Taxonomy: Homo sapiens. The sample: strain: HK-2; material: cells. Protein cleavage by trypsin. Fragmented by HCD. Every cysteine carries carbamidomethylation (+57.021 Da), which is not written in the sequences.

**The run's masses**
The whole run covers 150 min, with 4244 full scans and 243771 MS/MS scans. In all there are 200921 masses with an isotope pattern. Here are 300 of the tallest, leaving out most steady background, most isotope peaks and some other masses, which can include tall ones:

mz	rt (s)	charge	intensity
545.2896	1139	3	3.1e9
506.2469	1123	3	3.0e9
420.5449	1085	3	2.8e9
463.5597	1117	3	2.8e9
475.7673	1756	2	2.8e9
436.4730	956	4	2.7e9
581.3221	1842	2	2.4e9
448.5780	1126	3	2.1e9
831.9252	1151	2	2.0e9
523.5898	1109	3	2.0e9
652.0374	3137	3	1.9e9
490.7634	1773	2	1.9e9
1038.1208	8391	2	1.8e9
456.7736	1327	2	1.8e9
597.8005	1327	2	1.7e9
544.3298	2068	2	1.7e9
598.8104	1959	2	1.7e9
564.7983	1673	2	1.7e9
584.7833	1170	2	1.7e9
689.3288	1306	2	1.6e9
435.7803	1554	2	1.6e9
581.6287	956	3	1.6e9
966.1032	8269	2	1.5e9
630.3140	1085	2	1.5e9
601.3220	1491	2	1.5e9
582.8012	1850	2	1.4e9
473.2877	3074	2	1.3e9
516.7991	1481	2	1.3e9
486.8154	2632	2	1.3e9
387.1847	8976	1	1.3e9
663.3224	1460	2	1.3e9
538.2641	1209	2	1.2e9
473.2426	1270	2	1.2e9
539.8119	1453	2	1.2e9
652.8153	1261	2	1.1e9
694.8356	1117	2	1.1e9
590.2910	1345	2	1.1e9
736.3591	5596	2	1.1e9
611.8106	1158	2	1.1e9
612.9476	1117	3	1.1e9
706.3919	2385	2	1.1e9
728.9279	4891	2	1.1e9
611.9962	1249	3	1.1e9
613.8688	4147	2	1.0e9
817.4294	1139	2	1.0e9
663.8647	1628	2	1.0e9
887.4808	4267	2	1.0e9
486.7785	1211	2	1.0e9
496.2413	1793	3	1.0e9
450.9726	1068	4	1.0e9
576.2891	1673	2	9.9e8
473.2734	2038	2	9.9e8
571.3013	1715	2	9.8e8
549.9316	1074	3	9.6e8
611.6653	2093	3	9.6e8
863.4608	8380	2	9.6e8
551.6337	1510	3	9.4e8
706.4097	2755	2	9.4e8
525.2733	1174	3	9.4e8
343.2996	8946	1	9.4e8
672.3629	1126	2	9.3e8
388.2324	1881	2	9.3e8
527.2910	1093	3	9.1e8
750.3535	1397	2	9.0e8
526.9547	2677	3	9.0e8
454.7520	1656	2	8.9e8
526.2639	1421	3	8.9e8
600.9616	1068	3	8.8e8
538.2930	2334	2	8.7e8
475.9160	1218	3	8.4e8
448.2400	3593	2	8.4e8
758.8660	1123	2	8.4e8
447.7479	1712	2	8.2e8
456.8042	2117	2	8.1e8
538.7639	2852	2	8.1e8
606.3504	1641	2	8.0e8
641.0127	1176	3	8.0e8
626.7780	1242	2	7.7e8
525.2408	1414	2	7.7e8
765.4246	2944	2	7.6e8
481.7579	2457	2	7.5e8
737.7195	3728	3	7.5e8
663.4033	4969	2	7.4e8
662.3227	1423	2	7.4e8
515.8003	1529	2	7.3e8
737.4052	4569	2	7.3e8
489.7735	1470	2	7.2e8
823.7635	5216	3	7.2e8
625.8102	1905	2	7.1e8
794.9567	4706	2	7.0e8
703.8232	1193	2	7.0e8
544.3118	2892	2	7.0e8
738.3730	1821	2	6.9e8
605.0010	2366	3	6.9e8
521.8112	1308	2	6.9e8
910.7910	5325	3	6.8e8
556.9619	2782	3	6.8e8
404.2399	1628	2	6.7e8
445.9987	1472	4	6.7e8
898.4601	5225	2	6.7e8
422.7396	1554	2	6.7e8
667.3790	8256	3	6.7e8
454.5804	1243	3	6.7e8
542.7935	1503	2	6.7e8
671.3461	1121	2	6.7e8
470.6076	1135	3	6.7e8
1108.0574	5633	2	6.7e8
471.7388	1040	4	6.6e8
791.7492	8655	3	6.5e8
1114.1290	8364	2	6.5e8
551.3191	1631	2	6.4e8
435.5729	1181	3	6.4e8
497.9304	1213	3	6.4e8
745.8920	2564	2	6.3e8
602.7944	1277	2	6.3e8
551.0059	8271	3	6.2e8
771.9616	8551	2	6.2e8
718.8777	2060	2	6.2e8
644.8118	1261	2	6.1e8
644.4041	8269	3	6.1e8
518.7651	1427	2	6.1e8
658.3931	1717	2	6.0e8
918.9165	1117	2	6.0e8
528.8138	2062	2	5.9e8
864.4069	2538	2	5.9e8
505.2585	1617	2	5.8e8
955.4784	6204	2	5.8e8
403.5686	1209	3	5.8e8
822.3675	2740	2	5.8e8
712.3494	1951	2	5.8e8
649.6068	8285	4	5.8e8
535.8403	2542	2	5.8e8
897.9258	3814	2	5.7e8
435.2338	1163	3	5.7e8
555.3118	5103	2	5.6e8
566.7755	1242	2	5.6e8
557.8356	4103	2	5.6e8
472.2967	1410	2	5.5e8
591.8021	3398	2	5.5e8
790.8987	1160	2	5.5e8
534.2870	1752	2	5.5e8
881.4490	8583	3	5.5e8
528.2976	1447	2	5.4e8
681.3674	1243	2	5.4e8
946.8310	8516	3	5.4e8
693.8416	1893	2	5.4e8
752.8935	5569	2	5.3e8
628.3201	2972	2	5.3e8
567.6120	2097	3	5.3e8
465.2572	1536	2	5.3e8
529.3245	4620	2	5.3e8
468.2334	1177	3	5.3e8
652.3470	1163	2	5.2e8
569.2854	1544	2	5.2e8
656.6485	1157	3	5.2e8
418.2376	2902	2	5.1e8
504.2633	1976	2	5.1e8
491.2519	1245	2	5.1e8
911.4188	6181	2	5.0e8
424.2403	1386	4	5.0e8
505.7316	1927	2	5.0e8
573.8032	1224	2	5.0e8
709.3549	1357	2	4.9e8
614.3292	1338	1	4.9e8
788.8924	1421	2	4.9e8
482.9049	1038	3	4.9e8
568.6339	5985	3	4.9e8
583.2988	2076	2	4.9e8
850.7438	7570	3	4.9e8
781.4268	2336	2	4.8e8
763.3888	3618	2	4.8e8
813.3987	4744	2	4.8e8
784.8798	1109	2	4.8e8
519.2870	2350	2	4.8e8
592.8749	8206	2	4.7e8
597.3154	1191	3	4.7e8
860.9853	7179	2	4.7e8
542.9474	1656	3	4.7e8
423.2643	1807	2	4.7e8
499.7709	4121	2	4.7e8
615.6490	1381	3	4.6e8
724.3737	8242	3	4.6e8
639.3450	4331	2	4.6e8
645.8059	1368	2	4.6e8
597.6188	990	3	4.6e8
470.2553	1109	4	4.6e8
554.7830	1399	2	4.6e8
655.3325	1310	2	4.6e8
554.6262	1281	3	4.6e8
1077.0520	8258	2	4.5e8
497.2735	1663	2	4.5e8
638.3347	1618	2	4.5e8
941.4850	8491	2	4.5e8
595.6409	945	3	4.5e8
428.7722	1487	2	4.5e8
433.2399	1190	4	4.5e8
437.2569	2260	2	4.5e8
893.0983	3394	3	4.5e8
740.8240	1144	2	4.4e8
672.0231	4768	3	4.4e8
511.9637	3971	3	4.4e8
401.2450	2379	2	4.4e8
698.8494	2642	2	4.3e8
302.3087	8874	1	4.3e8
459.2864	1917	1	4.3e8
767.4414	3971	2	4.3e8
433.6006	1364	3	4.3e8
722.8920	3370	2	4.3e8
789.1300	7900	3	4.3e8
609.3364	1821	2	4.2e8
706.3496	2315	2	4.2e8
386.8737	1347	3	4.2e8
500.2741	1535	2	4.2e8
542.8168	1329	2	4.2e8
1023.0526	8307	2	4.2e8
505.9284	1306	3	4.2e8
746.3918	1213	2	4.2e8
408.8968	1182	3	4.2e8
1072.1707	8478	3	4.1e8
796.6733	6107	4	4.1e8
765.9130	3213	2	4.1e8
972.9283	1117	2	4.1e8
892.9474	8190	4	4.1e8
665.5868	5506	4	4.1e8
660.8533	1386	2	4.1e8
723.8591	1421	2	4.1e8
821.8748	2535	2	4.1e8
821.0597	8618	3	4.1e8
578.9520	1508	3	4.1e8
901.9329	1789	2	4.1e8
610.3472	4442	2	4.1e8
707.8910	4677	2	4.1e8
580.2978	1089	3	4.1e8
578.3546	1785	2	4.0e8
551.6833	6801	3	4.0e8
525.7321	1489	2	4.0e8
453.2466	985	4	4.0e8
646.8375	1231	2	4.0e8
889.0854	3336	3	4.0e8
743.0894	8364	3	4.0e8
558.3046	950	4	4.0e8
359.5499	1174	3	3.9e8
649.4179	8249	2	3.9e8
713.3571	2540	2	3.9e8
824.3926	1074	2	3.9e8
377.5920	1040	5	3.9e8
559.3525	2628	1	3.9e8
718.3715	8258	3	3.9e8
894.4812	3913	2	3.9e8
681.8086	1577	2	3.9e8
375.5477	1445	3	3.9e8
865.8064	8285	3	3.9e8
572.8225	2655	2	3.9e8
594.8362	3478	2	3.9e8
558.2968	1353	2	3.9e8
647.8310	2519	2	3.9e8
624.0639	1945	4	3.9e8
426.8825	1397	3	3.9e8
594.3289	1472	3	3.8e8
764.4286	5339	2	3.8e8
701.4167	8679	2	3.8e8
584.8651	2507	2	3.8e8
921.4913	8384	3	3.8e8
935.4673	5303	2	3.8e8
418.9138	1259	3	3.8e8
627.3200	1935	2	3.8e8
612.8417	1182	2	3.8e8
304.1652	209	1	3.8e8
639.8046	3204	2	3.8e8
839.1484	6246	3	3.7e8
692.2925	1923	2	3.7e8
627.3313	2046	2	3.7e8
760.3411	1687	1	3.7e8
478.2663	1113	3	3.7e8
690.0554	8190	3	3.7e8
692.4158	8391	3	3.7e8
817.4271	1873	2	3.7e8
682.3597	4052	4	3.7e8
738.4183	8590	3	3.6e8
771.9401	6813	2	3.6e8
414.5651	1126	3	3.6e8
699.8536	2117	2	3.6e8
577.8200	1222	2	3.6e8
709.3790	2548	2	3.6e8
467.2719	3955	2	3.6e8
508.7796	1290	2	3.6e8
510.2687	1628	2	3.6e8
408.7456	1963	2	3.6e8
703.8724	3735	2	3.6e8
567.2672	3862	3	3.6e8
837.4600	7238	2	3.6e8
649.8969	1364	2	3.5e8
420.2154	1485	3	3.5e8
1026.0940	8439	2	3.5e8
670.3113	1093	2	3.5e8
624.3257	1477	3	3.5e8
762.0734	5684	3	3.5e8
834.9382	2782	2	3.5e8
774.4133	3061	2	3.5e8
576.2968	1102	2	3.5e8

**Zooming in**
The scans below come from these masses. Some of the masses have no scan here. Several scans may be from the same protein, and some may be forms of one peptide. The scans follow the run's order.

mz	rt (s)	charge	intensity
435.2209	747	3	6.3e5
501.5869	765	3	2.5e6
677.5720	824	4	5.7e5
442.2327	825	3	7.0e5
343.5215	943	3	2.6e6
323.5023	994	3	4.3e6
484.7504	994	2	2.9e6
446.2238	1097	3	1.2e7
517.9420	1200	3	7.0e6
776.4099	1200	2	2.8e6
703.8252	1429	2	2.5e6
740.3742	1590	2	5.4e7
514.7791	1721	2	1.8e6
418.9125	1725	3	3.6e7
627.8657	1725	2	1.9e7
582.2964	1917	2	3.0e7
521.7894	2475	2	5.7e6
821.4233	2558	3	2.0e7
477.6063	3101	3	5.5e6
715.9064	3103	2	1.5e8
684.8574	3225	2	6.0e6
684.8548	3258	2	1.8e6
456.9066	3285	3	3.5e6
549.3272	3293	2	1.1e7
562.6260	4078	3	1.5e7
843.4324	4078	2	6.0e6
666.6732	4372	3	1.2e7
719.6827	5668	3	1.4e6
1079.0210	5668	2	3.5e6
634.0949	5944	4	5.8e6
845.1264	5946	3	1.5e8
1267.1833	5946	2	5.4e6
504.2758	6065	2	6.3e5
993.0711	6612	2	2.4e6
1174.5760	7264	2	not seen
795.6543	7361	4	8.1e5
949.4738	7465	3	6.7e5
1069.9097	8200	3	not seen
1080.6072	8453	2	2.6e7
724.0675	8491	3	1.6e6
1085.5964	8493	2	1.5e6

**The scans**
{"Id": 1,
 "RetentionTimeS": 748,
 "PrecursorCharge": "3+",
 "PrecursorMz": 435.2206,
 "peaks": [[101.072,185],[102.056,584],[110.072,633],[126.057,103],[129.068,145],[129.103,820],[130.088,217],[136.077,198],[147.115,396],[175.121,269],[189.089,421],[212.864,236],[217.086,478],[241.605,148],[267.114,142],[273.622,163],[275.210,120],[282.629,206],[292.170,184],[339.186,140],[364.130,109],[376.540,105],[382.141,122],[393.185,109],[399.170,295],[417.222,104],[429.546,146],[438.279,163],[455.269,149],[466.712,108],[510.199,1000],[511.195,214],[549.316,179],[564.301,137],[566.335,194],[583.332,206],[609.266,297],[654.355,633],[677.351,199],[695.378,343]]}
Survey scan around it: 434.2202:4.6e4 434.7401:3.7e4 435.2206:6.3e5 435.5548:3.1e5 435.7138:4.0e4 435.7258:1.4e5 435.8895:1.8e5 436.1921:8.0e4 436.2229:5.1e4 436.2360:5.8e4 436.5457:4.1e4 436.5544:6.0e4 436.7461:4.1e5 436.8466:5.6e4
Possible sequences:
- HEDQVEQYKK, 0.99
Peaks accounted for: immonium Q 101.072; immonium E 102.056; immonium H 110.072; y1-H2O 129.103; y1-NH3 130.088; immonium Y 136.077; y1 147.115; b2 267.114; y2 275.210; internal YK 292.170; y5-H2O^2 339.186; b3-H2O 364.130; b3 382.141; precursor-NH3^3 429.546; y3 438.279; b4 510.199; y4-NH3 549.316; y4 566.335; b5 609.266; y5-H2O 677.351; y5 695.378

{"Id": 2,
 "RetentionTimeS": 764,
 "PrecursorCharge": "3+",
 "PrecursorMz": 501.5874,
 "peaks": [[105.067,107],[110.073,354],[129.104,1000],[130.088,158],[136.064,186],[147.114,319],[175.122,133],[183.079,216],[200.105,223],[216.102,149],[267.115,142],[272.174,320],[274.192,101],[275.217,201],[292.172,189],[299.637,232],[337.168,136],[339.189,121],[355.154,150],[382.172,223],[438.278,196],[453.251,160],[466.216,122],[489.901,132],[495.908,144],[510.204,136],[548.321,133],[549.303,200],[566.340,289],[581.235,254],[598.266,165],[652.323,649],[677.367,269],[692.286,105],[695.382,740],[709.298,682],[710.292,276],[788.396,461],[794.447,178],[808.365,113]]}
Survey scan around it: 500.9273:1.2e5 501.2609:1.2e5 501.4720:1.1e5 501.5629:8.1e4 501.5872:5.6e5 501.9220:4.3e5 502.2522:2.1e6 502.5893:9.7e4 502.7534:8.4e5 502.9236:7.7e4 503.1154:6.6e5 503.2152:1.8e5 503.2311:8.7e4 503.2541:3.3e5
Against scan 1, the neutral mass is about 199.10 Da heavier. The peaks in common include scan 1's y1, y3, y4 and y5. Moved by the same mass: that scan's b2 to 466.216 (b4 here), b3 to 581.235 (b5 here), b4 to 709.298 (b6 here), b5 to 808.365 (b7 here).
Possible sequences:
- AQHEDQVEQYKK, 0.99
Peaks accounted for: immonium H 110.073; y1-H2O 129.104; y1-NH3 130.088; y1 147.114; b2-NH3 183.079; b2 200.105; internal YK 292.172; b3 337.168; y5-H2O^2 339.189; b6^2 355.154; y3 438.278; y7-NH3^2 453.251; b4 466.216; precursor-NH3^3 495.908; internal QHED 510.204; y4-NH3 549.303; y4 566.340; b5 581.235; y10^2 652.323; y5-H2O 677.367; y5 695.382; b6 709.298; y6 794.447; b7 808.365

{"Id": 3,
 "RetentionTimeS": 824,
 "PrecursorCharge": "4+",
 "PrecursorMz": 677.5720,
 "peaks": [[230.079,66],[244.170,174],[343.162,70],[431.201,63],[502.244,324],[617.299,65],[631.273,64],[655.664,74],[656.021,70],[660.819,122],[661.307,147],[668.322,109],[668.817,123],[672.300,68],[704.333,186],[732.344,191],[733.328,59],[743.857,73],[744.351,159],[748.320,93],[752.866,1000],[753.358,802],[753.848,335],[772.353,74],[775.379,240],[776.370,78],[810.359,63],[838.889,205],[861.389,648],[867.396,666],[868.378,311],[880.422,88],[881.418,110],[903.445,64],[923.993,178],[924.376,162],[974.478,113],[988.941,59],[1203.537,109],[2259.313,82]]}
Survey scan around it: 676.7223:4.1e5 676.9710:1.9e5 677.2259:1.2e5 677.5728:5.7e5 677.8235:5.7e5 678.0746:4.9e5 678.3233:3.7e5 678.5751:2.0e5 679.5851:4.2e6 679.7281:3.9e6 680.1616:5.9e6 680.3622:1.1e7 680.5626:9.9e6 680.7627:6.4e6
Possible sequences:
- LKGDCSAELGGDPSSNSEKPHCHPK, 0.99
Peaks accounted for: internal GGD 230.079; y2 244.170; b8^2 431.201; y13^3 502.244; y10^2 617.299; y11^2 660.819; b6 661.307; y12^2 704.333; b7 732.344; y13-H2O^2 743.857; y13-NH3^2 744.351; y13^2 752.866; y6 775.379; y15^2 838.889; b8 861.389; y16^2 867.396; b9 974.478; b12 1203.537

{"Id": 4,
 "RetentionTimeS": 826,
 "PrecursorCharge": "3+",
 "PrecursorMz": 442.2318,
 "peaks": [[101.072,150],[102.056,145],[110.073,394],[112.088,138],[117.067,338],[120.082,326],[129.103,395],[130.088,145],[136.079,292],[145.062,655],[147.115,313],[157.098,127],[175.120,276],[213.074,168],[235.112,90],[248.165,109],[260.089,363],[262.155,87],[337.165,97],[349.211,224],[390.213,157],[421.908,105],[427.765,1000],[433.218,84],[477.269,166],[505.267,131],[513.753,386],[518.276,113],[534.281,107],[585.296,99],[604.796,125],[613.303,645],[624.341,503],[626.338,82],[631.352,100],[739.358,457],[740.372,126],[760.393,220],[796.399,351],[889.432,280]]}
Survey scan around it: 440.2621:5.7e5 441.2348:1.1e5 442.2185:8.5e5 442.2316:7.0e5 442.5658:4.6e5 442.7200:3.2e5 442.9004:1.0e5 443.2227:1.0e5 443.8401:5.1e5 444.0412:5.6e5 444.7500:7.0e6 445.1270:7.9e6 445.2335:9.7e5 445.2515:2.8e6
Possible sequences:
- VGAAHEELQQSR, 0.99
Peaks accounted for: immonium Q 101.072; immonium E 102.056; immonium H 110.073; immonium R-NH3 112.088; a2 129.103; b2 157.098; y1 175.120; y2 262.155; internal GAAH 337.165; y3 390.213; y8^2 513.753; y4 518.276; y11-NH3^2 604.796; y11^2 613.303; y5 631.352; y6 760.393; y7 889.432

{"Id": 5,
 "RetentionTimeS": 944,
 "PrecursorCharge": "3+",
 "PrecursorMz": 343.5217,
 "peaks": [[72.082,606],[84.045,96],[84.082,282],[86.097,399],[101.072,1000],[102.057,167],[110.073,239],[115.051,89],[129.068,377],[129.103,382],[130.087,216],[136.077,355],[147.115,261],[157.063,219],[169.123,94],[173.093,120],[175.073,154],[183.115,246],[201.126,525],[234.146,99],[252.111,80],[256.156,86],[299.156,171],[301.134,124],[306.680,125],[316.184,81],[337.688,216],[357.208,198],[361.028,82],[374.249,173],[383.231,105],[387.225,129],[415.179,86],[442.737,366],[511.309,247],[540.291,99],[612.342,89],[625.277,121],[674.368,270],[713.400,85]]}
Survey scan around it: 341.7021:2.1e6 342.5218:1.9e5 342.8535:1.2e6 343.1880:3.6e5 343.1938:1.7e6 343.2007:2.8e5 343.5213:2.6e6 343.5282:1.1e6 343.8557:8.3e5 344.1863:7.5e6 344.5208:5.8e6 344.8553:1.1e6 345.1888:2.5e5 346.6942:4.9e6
Possible sequences:
- SDLTHQISK, 0.98
Peaks accounted for: immonium Q-NH3 84.045; immonium K-NH3 84.082; immonium L/I 86.097; immonium Q 101.072; immonium H 110.073; y1-H2O 129.103; y1-NH3 130.087; y1 147.115; a2 175.073; y2 234.146; y5^2 306.680; y6^2 357.208; y5 612.342; y6 713.400

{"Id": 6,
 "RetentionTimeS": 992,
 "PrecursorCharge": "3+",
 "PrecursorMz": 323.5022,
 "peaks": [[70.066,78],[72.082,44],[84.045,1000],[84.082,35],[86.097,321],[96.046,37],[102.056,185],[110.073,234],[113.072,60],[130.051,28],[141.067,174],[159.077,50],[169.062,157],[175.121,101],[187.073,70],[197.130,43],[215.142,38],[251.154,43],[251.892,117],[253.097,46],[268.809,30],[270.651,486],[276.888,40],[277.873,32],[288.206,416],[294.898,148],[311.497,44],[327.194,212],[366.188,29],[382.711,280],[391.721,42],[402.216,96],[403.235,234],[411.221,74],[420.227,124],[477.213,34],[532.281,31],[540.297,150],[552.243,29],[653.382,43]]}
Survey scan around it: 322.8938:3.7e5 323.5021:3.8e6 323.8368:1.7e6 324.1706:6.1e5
Possible sequences:
- EGELHDLR, 0.99
Peaks accounted for: immonium E-H2O 84.045; immonium L/I 86.097; a1 102.056; immonium H 110.073; a2 159.077; b2-H2O 169.062; y1 175.121; b2 187.073; internal LH 251.154; internal HD 253.097; y4^2 270.651; y2 288.206; y5^2 327.194; y6-H2O^2 382.711; y3 403.235; y7-H2O^2 411.221; y7^2 420.227; y4 540.297; y5 653.382

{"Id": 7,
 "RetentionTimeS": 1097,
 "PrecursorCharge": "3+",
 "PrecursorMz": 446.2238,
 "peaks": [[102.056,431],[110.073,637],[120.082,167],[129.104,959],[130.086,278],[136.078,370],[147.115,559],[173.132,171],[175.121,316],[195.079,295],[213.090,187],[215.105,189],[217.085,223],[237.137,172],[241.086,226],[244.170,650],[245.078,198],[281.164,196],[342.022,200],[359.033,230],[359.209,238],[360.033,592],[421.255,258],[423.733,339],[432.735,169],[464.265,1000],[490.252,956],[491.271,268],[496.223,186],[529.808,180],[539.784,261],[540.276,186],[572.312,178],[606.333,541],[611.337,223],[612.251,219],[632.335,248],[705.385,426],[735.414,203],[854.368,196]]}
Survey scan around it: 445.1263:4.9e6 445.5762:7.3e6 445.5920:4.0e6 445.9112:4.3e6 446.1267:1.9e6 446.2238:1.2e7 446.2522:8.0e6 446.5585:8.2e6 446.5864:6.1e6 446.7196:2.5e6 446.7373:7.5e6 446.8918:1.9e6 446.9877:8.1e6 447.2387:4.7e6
Possible sequences:
- EEVDEEGKFVR, 0.99
Peaks accounted for: a1 102.056; immonium F 120.082; y1 175.121; b2-H2O 241.086; y6-H2O^2 359.209; y3 421.255; y7-H2O^2 423.733; y7^2 432.735; y8^2 490.252; y9^2 539.784; y6 735.414

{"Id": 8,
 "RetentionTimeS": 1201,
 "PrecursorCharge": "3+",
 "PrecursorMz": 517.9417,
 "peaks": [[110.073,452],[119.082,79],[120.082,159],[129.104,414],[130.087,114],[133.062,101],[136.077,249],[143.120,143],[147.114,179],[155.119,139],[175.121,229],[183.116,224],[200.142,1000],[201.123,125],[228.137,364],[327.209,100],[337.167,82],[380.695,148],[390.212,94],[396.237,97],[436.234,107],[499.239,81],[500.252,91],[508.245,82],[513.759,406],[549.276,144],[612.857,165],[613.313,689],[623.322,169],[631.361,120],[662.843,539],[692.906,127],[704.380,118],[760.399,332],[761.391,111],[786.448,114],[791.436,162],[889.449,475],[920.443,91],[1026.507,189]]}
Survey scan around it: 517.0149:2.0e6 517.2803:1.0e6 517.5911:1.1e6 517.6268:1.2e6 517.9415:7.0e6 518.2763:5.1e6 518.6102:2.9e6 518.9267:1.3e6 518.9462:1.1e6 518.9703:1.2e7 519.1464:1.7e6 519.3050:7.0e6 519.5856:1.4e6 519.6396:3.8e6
Relative to scan 4, this peptide measures about 227.13 Da heavier. Shared peaks include scan 4's y1, y3, y5, y6, y7, y8^2 and y11^2.
Possible sequences:
- NLVGAAHEELQQSR, 0.99
Peaks accounted for: immonium H 110.073; y1 175.121; a2 200.142; b2 228.137; b3 327.209; internal GAAH 337.167; y3 390.212; y8^2 513.759; y9^2 549.276; y11^2 613.313; y5 631.361; y12^2 662.843; y6 760.399; y7 889.449; y8 1026.507

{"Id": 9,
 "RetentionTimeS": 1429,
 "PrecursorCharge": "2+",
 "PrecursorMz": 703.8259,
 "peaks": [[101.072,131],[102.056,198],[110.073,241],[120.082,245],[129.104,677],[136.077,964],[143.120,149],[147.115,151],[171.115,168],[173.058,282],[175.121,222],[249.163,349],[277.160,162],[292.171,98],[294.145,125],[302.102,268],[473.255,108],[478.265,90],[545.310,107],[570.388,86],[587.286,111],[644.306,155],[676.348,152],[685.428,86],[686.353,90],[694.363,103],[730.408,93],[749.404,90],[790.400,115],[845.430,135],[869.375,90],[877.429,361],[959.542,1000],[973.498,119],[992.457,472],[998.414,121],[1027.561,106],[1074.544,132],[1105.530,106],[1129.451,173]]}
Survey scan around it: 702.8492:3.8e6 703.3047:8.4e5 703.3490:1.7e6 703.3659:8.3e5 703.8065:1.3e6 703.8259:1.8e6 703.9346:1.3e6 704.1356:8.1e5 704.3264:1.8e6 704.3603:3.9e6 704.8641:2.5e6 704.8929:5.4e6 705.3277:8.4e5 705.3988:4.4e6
Possible sequences:
- GDELDSNMELQR, 0.99
Peaks accounted for: immonium Q 101.072; immonium E 102.056; b2 173.058; y1 175.121; b3 302.102; y4 545.310; y5 676.348; y6 790.400; y7 877.429; y8 992.457

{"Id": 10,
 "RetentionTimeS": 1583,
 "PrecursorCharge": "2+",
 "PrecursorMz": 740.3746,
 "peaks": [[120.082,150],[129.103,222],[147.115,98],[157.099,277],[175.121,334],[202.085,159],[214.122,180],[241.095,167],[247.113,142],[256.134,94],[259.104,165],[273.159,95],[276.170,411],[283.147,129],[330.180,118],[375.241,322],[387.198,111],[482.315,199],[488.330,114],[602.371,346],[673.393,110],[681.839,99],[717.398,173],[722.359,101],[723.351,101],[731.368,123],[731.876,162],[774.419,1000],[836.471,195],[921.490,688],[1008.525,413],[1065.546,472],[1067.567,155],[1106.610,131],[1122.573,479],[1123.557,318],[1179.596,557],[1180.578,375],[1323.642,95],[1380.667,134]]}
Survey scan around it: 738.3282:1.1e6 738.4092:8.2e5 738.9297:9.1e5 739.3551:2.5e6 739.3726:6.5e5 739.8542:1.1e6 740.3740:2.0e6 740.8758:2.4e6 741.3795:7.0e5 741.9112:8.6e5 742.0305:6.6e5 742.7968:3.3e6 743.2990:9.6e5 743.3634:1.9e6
Possible sequences:
- VGGSGGGSFGDNLVTR, 0.99
Peaks accounted for: immonium F 120.082; a2 129.103; b2 157.099; y1 175.121; internal GGS 202.085; b3 214.122; y2 276.170; b4-H2O 283.147; y3 375.241; y4 488.330; y5 602.371; y15-H2O^2 681.839; y6 717.398; precursor-H2O^2 731.368; precursor-H2O^2 M+1 731.876; y7 774.419; y8 921.490; y9 1008.525; y10 1065.546; y11 1122.573; y12 1179.596; y14 1323.642; y15 1380.667

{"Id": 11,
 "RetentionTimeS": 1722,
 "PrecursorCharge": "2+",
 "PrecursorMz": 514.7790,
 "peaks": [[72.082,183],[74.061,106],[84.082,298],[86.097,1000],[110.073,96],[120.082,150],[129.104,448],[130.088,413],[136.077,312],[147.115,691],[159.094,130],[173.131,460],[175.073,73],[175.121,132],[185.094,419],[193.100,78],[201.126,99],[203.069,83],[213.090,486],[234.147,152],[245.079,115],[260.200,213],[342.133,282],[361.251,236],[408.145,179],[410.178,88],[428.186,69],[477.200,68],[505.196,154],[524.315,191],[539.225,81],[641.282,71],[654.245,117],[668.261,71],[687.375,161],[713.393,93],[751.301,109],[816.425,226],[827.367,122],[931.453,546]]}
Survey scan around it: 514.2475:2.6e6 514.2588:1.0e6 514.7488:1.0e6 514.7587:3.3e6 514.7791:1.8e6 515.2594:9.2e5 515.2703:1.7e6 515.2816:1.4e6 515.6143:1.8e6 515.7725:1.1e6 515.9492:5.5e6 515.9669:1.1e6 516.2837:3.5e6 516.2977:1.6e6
The same neutral mass as scan 5, in a different charge state, but 13 min later. Shared peaks include scan 5's y1, y2 and y6.
Possible sequences:
- SDLTHQISK, 0.95
Peaks accounted for: immonium T 74.061; immonium K-NH3 84.082; immonium L/I 86.097; immonium H 110.073; y1-H2O 129.104; y1-NH3 130.088; y1 147.115; a2 175.073; b2 203.069; y2 234.147; y6 713.393

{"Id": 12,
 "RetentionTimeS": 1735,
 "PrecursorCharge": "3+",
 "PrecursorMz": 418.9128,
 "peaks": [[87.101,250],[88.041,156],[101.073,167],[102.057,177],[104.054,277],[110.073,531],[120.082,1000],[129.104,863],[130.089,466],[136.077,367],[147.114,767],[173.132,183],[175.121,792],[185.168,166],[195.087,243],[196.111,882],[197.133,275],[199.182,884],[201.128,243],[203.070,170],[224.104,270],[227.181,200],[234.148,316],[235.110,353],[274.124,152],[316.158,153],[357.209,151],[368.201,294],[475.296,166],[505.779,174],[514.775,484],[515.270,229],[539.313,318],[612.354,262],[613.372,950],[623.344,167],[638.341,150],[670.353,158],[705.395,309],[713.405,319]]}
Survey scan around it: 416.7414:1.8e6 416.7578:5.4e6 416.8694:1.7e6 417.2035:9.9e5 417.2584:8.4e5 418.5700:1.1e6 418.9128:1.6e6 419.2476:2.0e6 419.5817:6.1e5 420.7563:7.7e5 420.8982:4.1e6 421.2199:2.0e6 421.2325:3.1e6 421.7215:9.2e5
Relative to scan 11, the neutral mass is about 226.17 Da heavier. Shared peaks include that scan's y1, y2 and y6.
Possible sequences:
- LLSDLTHQISK, 0.99
Peaks accounted for: immonium D 88.041; immonium Q 101.073; immonium H 110.073; y1-H2O 129.104; y1-NH3 130.089; y1 147.114; a2 199.182; b2 227.181; y2 234.148; y6^2 357.209; y4 475.296; y9-H2O^2 505.779; y9^2 514.775; y5 612.354; y6 713.405

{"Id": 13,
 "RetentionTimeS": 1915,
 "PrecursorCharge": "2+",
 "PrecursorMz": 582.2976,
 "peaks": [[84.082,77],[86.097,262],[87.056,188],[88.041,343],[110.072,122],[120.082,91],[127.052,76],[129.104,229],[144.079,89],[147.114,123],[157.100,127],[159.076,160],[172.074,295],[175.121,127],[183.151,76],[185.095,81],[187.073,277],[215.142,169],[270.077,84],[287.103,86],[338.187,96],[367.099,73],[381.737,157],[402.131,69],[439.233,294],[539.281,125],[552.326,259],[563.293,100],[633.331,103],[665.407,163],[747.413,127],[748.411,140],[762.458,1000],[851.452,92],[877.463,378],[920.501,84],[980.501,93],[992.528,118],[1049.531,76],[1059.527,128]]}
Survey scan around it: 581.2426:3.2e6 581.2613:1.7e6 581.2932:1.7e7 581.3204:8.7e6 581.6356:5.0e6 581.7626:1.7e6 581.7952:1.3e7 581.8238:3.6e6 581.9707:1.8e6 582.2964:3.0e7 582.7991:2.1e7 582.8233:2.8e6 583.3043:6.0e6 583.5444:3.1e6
Possible sequences:
- NGDDPLLTYR, 0.99
Peaks accounted for: immonium L/I 86.097; a1 87.056; immonium D 88.041; a2 144.079; b2 172.074; y1 175.121; internal LT 215.142; b3-NH3 270.077; b3 287.103; y2 338.187; y6^2 381.737; b4 402.131; y3 439.233; y4 552.326; y5 665.407; y6 762.458; y8 992.528; y9 1049.531

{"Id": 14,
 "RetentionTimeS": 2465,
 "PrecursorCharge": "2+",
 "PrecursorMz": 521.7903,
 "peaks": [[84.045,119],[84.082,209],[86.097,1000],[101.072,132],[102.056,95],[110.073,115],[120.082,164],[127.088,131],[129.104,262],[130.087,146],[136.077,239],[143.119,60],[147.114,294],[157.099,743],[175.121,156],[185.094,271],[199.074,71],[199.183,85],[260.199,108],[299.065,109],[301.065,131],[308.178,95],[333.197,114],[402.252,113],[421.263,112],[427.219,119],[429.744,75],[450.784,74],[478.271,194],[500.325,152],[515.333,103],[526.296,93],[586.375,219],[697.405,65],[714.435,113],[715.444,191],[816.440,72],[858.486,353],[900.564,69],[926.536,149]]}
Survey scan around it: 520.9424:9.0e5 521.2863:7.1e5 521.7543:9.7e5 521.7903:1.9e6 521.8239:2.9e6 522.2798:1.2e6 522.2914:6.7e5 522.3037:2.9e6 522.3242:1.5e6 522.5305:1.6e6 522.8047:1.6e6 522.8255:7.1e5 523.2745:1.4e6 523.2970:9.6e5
Possible sequences:
- SPPTDLVWK, 0.98
Peaks accounted for: immonium K-NH3 84.082; immonium L/I 86.097; y1-H2O 129.104; y1-NH3 130.087; y1 147.114; a2 157.099; b2 185.094; y2 333.197; y7^2 429.744; y8^2 478.271; internal PTDLV 526.296; y7 858.486

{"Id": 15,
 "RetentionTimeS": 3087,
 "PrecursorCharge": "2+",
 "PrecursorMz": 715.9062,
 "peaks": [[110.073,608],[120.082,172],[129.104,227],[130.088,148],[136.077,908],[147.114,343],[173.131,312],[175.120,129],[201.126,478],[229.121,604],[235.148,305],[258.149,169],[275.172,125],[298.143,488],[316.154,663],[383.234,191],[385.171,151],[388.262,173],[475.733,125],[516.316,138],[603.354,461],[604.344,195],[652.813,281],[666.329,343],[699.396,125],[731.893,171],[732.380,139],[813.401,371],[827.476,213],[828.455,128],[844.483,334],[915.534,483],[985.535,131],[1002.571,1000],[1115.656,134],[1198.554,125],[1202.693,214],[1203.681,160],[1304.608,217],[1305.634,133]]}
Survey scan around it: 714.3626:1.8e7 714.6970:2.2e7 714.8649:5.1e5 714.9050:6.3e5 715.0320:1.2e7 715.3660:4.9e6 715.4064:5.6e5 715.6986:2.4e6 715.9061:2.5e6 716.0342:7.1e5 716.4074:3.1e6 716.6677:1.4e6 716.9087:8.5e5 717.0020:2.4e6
Possible sequences:
- IDSLSAQLSQLQK, 0.99
Peaks accounted for: y1-H2O 129.104; y1-NH3 130.088; y1 147.114; a2 201.126; b2 229.121; y2-NH3 258.149; y2 275.172; b3-H2O 298.143; b3 316.154; y3 388.262; y4 516.316; y5 603.354; y7-NH3 827.476; b8 828.455; y8 915.534; y9-NH3 985.535; y9 1002.571; y10 1115.656; y11 1202.693

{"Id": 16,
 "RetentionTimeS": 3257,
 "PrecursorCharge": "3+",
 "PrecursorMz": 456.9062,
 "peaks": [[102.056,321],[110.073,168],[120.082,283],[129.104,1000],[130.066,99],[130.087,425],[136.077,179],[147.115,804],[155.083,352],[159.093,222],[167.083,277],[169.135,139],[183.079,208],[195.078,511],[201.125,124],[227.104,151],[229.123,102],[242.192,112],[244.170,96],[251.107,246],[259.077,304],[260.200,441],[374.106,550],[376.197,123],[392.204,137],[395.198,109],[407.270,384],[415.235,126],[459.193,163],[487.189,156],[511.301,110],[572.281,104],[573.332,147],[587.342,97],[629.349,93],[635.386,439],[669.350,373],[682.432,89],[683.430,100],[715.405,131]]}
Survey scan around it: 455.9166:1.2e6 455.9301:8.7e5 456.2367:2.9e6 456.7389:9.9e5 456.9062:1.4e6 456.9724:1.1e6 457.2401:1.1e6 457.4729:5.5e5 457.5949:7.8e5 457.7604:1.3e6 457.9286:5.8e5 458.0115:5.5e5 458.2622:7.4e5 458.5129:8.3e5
Possible sequences:
- EAEELKPFFMK, 0.70
- something else, 0.30
Peaks accounted for: a1 102.056; immonium F 120.082; y1-H2O 129.104; y1-NH3 130.087; y1 147.115; b2-H2O 183.079; y4 572.281; y5 669.350

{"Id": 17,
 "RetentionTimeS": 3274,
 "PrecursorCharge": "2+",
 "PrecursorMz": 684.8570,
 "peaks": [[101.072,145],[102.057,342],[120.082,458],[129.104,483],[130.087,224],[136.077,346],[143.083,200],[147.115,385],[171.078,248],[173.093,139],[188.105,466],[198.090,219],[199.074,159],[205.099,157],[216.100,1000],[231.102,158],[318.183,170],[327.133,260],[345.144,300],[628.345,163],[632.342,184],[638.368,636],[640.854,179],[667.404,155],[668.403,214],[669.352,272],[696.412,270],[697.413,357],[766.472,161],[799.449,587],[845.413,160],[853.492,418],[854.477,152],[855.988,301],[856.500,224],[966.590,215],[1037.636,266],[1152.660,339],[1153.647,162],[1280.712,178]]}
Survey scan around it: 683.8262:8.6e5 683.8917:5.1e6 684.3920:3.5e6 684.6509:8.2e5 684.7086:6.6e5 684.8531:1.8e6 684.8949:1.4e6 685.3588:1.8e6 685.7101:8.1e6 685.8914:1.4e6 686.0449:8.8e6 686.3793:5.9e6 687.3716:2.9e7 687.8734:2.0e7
Possible sequences:
- EAEELKPFFMK, 0.35
- something else, 0.65
Peaks accounted for: a1 102.057; immonium F 120.082; y1-H2O 129.104; y1-NH3 130.087; y1 147.115; a2 173.093; y5 669.352

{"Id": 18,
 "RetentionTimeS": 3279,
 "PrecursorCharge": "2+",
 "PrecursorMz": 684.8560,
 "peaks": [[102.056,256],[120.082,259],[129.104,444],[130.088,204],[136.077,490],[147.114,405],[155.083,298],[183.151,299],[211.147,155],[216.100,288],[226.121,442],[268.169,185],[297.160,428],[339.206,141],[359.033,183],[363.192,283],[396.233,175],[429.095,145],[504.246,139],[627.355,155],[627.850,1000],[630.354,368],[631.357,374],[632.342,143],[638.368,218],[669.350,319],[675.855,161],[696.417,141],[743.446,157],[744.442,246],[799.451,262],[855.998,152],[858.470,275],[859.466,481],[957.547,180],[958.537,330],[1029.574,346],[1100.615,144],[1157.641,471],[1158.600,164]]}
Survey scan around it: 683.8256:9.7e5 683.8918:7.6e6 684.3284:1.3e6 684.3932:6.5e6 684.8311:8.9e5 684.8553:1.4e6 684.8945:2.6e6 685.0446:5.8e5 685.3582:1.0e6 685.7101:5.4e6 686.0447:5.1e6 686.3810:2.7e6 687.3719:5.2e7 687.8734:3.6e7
Possible sequences:
- EAEELKPFFMK, 0.30
- something else, 0.70
Peaks accounted for: a1 102.056; immonium F 120.082; y1-H2O 129.104; y1-NH3 130.088; y1 147.114; y5 669.350; precursor-H2O^2 675.855

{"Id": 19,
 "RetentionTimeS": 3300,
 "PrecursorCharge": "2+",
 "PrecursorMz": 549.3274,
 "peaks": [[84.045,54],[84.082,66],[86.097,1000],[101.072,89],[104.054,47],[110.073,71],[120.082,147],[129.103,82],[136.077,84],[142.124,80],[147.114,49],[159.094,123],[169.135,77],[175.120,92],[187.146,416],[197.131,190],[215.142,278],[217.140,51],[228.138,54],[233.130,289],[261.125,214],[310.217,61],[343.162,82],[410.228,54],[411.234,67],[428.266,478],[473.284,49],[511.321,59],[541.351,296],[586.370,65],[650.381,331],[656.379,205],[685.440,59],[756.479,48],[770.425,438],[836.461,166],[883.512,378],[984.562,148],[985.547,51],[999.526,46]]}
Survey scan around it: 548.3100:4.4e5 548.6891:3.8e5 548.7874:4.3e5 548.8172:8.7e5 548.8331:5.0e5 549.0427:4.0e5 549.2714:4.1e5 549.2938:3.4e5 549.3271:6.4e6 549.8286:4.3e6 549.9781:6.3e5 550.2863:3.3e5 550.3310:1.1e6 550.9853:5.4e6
Possible sequences:
- ITLNDLPVGR, 0.99
Peaks accounted for: immonium L/I 86.097; y1 175.120; a2 187.146; b2-H2O 197.131; b2 215.142; internal LN 228.138; b3-H2O 310.217; internal LND 343.162; y4-NH3 411.234; y4 428.266; y5 541.351; y6 656.379; y7 770.425; y8 883.512; y9 984.562

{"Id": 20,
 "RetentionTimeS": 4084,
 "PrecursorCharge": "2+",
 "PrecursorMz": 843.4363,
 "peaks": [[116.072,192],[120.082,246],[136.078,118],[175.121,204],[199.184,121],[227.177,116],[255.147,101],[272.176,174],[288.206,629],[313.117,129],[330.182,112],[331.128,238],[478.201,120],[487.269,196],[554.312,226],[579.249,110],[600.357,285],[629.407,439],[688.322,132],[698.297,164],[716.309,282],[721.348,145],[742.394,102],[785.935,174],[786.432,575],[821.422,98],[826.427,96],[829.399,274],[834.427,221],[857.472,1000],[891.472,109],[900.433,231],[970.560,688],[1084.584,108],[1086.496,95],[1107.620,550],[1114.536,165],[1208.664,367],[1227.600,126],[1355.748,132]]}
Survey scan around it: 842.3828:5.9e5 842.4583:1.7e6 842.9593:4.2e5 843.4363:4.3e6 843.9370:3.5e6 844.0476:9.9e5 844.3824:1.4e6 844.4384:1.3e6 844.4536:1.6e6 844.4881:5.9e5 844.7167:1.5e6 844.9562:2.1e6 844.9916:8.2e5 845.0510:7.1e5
Possible sequences:
- DSQFTHLAWINTPR, 0.99
Peaks accounted for: immonium F 120.082; y1 175.121; y2-NH3 255.147; y2 272.176; b3-H2O 313.117; b3 331.128; b4 478.201; y4 487.269; y9^2 554.312; b5 579.249; y5 600.357; b6-H2O 698.297; b6 716.309; y12^2 742.394; y6 786.432; b7 829.399; precursor-H2O^2 834.427; y7 857.472; b8 900.433; y8 970.560; y9 1107.620; y10 1208.664; y11 1355.748

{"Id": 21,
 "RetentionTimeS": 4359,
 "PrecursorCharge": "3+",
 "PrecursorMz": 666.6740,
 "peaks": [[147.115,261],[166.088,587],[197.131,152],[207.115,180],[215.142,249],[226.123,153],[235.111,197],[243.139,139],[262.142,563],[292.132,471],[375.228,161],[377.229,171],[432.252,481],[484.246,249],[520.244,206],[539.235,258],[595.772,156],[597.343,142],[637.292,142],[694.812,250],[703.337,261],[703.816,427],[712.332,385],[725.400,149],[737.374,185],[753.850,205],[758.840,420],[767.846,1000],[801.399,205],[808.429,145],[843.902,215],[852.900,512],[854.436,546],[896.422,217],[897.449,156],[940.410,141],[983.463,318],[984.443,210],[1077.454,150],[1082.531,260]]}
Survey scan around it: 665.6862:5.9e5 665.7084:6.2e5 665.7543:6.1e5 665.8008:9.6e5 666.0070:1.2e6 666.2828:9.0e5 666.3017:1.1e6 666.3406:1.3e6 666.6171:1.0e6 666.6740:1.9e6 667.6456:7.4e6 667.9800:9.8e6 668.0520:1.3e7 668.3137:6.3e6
Possible sequences:
- ERRDMILNFAEQNSFK, 0.60
- ELTTEIDNNIEQISSYK with an M+1 precursor, 0.05
- something else, 0.35
The evidence is split between these peptides.
Peaks accounted for (top candidate): y1 147.115; b6 801.399; b14-H2O^2 843.902; b14^2 852.900; b7-NH3 897.449

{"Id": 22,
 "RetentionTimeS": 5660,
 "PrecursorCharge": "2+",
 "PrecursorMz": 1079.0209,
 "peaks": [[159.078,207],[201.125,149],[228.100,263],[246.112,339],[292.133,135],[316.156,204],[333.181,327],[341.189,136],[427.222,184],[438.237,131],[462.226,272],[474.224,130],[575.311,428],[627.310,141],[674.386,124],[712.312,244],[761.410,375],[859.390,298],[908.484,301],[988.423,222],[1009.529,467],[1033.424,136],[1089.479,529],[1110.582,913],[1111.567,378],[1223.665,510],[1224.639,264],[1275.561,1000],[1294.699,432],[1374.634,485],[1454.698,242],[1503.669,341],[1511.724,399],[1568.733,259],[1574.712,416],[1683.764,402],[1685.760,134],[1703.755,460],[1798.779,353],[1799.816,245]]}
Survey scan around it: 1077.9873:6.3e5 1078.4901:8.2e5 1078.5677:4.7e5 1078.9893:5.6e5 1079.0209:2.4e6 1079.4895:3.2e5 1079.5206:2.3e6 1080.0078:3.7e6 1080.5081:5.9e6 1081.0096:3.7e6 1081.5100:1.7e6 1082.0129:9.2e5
Possible sequences:
- SASLDN(+0.98)GGCALTTFSVLEGEK, 0.95
Peaks accounted for: b2 159.078; internal SL 201.125; b3-H2O 228.100; b3 246.112; y3-NH3 316.156; y3 333.181; b4-H2O 341.189; y4 462.226; b5 474.224; y5 575.311; y6 674.386; y7 761.410; y8 908.484; y9 1009.529; y10 1110.582; y11 1223.665; y12 1294.699; y14 1511.724

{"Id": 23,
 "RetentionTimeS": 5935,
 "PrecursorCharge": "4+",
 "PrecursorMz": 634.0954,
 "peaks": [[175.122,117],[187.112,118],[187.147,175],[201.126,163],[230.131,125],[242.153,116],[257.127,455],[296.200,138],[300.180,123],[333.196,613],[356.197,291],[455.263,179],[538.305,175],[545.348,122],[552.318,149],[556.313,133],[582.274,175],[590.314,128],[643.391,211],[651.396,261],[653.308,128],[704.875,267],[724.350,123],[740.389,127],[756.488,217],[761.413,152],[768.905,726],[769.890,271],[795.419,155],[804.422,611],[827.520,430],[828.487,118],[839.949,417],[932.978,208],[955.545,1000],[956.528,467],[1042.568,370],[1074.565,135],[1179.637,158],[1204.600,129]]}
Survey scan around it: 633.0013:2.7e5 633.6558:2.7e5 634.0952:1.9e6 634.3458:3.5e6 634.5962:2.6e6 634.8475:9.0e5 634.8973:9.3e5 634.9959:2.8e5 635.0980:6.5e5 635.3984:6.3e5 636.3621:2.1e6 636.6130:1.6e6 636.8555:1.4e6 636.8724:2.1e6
Possible sequences:
- AGQVVTIWAAGAGATHSPPTDLVWK, 0.99
Peaks accounted for: internal VT 201.126; b3 257.127; y2 333.196; b4 356.197; b5 455.263; b6-H2O 538.305; y4 545.348; b6 556.313; y10^2 590.314; b7-H2O 651.396; y13^2 704.875; y14^2 740.389; y6 761.413; y15^2 768.905; y16-H2O^2 795.419; y16^2 804.422; y17^2 839.949; y18^2 932.978; y8 955.545; y9 1042.568; y10 1179.637

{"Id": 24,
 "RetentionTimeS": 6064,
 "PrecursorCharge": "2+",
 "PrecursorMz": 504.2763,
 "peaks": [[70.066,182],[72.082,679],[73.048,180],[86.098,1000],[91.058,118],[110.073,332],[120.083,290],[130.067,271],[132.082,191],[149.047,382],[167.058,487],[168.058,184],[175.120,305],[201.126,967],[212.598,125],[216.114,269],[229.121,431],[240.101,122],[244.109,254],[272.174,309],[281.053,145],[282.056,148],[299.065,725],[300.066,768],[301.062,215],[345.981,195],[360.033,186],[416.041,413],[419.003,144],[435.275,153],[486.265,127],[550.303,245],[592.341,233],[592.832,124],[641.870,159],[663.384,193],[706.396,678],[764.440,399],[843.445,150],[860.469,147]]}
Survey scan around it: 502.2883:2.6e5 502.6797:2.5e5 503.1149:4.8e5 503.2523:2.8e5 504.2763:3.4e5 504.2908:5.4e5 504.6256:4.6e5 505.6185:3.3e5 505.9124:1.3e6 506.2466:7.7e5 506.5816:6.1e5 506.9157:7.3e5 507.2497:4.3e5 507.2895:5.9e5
Possible sequences:
- GWTLDFLR, 0.99
Peaks accounted for: immonium L/I 86.098; immonium F 120.083; y1 175.120; a2 216.114; b2 244.109; y3 435.275; y4 550.303; y5 663.384; y6 764.440

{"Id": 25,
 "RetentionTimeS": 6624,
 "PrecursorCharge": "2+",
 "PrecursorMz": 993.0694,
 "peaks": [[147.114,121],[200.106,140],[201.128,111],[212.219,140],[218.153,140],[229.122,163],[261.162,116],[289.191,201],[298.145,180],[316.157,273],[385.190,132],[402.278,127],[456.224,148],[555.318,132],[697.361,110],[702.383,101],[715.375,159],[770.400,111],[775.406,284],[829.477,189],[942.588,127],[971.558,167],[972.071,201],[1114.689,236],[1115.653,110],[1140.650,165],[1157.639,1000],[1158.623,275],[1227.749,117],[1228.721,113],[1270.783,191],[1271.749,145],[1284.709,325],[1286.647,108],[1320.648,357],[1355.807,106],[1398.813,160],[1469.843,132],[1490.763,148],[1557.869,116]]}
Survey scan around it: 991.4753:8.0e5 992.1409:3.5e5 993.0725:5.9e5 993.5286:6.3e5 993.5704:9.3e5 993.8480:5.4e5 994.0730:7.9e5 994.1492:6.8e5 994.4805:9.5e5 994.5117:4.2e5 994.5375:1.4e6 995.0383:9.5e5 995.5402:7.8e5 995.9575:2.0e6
Compared with scan 15, the neutral mass is about 554.33 Da heavier. Recurring here: that scan's b2, b3 and y1. Shifted by that mass: scan 15's y3 to 942.588 (y8 here), y8 to 1469.843 (y13 here).
Possible sequences:
- IDSLSAQLSQLQK(+43.01)QLAAK, 0.85
- something else, 0.15
Peaks accounted for: y1 147.114; a2 201.128; y2 218.153; b2 229.122; y3 289.191; b3-H2O 298.145; b3 316.157; y4 402.278; b7-H2O 697.361; b7 715.375; y7 829.477; y8 942.588; y10-NH3 1140.650; y11 1270.783; b12 1284.709; y12 1398.813; y13 1469.843

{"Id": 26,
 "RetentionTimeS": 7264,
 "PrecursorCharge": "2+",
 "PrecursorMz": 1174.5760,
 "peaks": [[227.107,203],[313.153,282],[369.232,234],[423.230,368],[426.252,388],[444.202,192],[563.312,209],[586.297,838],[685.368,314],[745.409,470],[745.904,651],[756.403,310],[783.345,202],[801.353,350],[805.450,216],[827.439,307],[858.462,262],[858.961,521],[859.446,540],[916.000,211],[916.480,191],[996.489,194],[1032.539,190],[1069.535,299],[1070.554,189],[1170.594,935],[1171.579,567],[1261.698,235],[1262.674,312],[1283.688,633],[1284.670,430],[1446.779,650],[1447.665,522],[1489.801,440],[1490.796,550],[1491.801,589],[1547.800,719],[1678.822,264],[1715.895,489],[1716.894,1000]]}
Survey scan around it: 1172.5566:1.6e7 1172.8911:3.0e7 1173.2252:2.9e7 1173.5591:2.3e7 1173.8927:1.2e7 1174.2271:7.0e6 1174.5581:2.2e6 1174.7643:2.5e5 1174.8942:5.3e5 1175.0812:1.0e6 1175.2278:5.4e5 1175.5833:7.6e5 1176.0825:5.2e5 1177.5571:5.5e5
Possible sequences:
- ELDPTNMTYITNQAAVYFEK, 0.99
Peaks accounted for: internal PTN 313.153; y3 423.230; y4 586.297; y5 685.368; y6 756.403; b7-H2O 783.345; b7 801.353; y7 827.439; y9 1069.535; y10 1170.594; y11 1283.688; y13 1547.800; y14 1678.822

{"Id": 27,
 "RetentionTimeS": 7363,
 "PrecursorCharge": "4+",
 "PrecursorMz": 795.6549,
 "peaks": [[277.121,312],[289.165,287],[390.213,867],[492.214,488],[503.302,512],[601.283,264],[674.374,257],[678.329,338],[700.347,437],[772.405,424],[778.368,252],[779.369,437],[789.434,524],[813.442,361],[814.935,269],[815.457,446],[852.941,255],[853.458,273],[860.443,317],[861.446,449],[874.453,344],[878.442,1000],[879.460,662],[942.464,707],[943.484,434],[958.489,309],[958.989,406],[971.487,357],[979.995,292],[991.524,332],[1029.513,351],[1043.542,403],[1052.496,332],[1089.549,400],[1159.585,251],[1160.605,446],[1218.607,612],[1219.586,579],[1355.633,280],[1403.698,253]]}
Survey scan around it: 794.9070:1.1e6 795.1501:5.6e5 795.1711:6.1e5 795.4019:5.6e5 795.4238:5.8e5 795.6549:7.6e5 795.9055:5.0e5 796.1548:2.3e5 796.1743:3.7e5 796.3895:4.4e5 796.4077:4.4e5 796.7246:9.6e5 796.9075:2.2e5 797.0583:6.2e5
Possible sequences:
- GNYLNRSLSAGSDSEQLANISVEELDEIR, 0.60
- something else, 0.40
Peaks accounted for: b6-H2O 700.347; y14^2 814.935; y15^2 879.460; y17-H2O^2 971.487; y19^2 1052.496; y9 1089.549

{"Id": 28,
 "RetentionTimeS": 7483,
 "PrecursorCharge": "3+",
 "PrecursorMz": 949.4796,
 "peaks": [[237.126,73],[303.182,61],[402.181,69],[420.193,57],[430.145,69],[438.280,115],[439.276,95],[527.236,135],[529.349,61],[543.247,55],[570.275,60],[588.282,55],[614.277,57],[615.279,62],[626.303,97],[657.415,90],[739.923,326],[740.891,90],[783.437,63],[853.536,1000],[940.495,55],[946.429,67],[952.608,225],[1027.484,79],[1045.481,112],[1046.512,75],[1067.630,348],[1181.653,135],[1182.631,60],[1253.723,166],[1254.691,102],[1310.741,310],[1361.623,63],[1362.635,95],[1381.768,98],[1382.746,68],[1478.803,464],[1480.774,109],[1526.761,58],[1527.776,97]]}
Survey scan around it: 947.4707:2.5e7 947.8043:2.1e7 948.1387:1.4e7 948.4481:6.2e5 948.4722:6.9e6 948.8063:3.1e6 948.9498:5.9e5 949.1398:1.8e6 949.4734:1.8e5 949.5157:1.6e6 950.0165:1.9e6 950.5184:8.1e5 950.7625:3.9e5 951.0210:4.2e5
Possible sequences: no reliable match

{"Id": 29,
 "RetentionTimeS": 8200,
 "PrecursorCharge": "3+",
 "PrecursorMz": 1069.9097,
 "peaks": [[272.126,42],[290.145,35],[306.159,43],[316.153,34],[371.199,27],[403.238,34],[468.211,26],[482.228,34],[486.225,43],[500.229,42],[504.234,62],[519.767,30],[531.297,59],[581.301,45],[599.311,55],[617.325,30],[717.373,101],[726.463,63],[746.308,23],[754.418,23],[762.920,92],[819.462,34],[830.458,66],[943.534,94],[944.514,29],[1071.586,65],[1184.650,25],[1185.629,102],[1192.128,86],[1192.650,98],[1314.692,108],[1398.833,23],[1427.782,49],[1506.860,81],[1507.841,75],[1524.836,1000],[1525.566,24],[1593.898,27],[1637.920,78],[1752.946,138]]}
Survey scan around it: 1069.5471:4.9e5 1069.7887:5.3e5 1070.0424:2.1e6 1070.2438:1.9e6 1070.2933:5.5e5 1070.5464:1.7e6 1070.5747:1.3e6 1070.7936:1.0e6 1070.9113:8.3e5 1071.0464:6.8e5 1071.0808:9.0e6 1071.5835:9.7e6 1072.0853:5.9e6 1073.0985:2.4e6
Possible sequences:
- PAHPEAVQAHVLGCFSPAEQELLPLLLDR, 0.60
- something else, 0.40
Peaks accounted for: y2 290.145; b3 306.159; y3 403.238; b10^2 519.767; b12-NH3^2 617.325; y6 726.463; y13 1506.860; y14 1593.898

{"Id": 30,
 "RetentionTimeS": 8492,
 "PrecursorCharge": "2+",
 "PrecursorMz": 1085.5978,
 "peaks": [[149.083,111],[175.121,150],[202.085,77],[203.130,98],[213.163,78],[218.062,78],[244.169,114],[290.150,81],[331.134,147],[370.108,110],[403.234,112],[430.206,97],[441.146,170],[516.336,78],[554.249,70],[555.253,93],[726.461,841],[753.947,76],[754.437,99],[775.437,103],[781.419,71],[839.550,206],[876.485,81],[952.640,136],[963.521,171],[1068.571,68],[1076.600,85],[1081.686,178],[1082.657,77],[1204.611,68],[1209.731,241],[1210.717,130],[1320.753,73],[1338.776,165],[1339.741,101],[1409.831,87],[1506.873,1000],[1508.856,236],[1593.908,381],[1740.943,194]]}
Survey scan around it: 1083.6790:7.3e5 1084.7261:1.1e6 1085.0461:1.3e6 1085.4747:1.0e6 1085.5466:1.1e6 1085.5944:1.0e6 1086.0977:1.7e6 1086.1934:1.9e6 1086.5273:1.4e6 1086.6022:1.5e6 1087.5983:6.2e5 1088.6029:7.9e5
Possible sequences:
- VLGCFSPAEQELLPLLLDR, 0.99
Peaks accounted for: y1 175.121; b2 213.163; internal GC 218.062; y2 290.150; y3 403.234; y6 726.461; y13^2 753.947; y7 839.550; y8 952.640; precursor-H2O^2 1076.600; y9 1081.686; y10 1209.731; y11-H2O 1320.753; y11 1338.776; y12 1409.831; y13 1506.873; y14 1593.908

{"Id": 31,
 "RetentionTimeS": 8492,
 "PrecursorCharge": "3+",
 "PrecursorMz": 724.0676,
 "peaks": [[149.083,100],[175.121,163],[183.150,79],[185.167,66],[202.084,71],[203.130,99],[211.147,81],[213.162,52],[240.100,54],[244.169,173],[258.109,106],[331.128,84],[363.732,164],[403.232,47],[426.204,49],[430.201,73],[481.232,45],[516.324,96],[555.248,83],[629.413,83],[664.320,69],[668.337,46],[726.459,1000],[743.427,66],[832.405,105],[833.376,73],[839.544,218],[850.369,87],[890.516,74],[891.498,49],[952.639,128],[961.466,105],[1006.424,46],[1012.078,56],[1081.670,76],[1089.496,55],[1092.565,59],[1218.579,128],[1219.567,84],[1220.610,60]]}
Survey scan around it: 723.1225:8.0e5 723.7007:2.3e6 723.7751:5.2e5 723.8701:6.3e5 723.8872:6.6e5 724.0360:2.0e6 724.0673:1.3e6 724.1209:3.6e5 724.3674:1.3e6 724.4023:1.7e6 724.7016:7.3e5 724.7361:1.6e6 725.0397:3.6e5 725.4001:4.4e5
Same neutral mass as scan 30, in a different charge state and at about the same time. The peaks in common include scan 30's b2, y1, y3, y6, y7, y8 and y9.
Possible sequences:
- VLGCFSPAEQELLPLLLDR, 0.99
Peaks accounted for: y1 175.121; internal LP-CO 183.150; a2 185.167; internal LP 211.147; b2 213.162; internal EQ-H2O 240.100; internal EQ 258.109; y6^2 363.732; y3 403.232; internal PAEQ 426.204; y4 516.324; internal PAEQE 555.248; y5 629.413; b6 664.320; y6 726.459; b8 832.405; y7 839.544; y8 952.639; b9 961.466; y9 1081.670; b10 1089.496; b11 1218.579

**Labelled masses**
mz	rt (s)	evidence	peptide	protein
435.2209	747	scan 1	HEDQVEQYKK	LMNA
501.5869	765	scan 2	AQHEDQVEQYKK	LMNA
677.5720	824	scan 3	LKGDCSAELGGDPSSNSEKPHCHPK	RLF
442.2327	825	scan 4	VGAAHEELQQSR	LMNA
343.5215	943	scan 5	SDLTHQISK	PRDX4
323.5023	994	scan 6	EGELHDLR	LMNA
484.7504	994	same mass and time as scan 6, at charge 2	EGELHDLR	LMNA
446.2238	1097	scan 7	EEVDEEGKFVR	LMNA
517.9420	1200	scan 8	NLVGAAHEELQQSR	LMNA
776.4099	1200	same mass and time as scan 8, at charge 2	NLVGAAHEELQQSR	LMNA
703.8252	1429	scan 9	GDELDSNMELQR	BAX
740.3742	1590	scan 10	VGGSGGGSFGDNLVTR	LMNA
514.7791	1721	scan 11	SDLTHQISK	PRDX4
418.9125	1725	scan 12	LLSDLTHQISK	PRDX4
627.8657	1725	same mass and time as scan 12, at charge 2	LLSDLTHQISK	PRDX4
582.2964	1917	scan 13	NGDDPLLTYR	LMNA
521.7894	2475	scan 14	SPPTDLVWK	LMNA
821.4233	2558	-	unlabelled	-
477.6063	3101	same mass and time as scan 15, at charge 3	IDSLSAQLSQLQK	LMNA
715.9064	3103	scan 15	IDSLSAQLSQLQK	LMNA
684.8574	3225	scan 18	EAEELKPFFMK (only a guess)	SOAT1, if the peptide is right
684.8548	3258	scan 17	EAEELKPFFMK (only a guess)	SOAT1, if the peptide is right
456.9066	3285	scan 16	EAEELKPFFMK (uncertain)	SOAT1, if the peptide is right
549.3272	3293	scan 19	ITLNDLPVGR	PRDX4
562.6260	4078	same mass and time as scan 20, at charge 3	DSQFTHLAWINTPR	PRDX4 (or a close relative)
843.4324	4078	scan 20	DSQFTHLAWINTPR	PRDX4 (or a close relative)
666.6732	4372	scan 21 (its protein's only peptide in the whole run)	ERRDMILNFAEQNSFK (uncertain)	PFKFB2, if the peptide is right (rests on one peptide)
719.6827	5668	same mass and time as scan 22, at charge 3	SASLDN(+0.98)GGCALTTFSVLEGEK	SOAT1
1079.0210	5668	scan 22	SASLDN(+0.98)GGCALTTFSVLEGEK	SOAT1
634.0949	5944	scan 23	AGQVVTIWAAGAGATHSPPTDLVWK	LMNA
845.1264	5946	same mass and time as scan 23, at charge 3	AGQVVTIWAAGAGATHSPPTDLVWK	LMNA
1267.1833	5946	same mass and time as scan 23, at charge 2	AGQVVTIWAAGAGATHSPPTDLVWK	LMNA
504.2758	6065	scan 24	GWTLDFLR	BAX
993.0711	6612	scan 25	IDSLSAQLSQLQK(+43.01)QLAAK	LMNA
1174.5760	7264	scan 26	ELDPTNMTYITNQAAVYFEK	STIP1
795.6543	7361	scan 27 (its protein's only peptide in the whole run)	GNYLNRSLSAGSDSEQLANISVEELDEIR (uncertain)	CALN1, if the peptide is right (rests on one peptide)
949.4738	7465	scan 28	unlabelled	-
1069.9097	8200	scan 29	PAHPEAVQAHVLGCFSPAEQELLPLLLDR (uncertain)	PTRH1, if the peptide is right
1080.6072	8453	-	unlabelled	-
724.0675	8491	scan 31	VLGCFSPAEQELLPLLLDR	PTRH1
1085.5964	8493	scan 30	VLGCFSPAEQELLPLLLDR	PTRH1

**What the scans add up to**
- Scans 1, 2, 4, 6, 7, 8, 10, 13, 14, 15, 23 and 25: 12 peptides of Prelamin-A/C (LMNA, P02545). These scans cover residues 159-166, 250-261, 283-296, 299-316, 443-453, 473-482, 491-515 and 629-644 of its 664 residues.
- Scans 5, 11, 12, 19 and 20: 4 peptides of Peroxiredoxin-4 (PRDX4, Q13162). These scans cover residues 151-164, 176-186 and 214-223 of its 271 residues. 1 of the peptides could also come from a close relative.
- Scans 9 and 24: 2 peptides of Apoptosis regulator BAX (BAX, Q07812). These scans cover residues 67-78 and 138-145 of its 192 residues.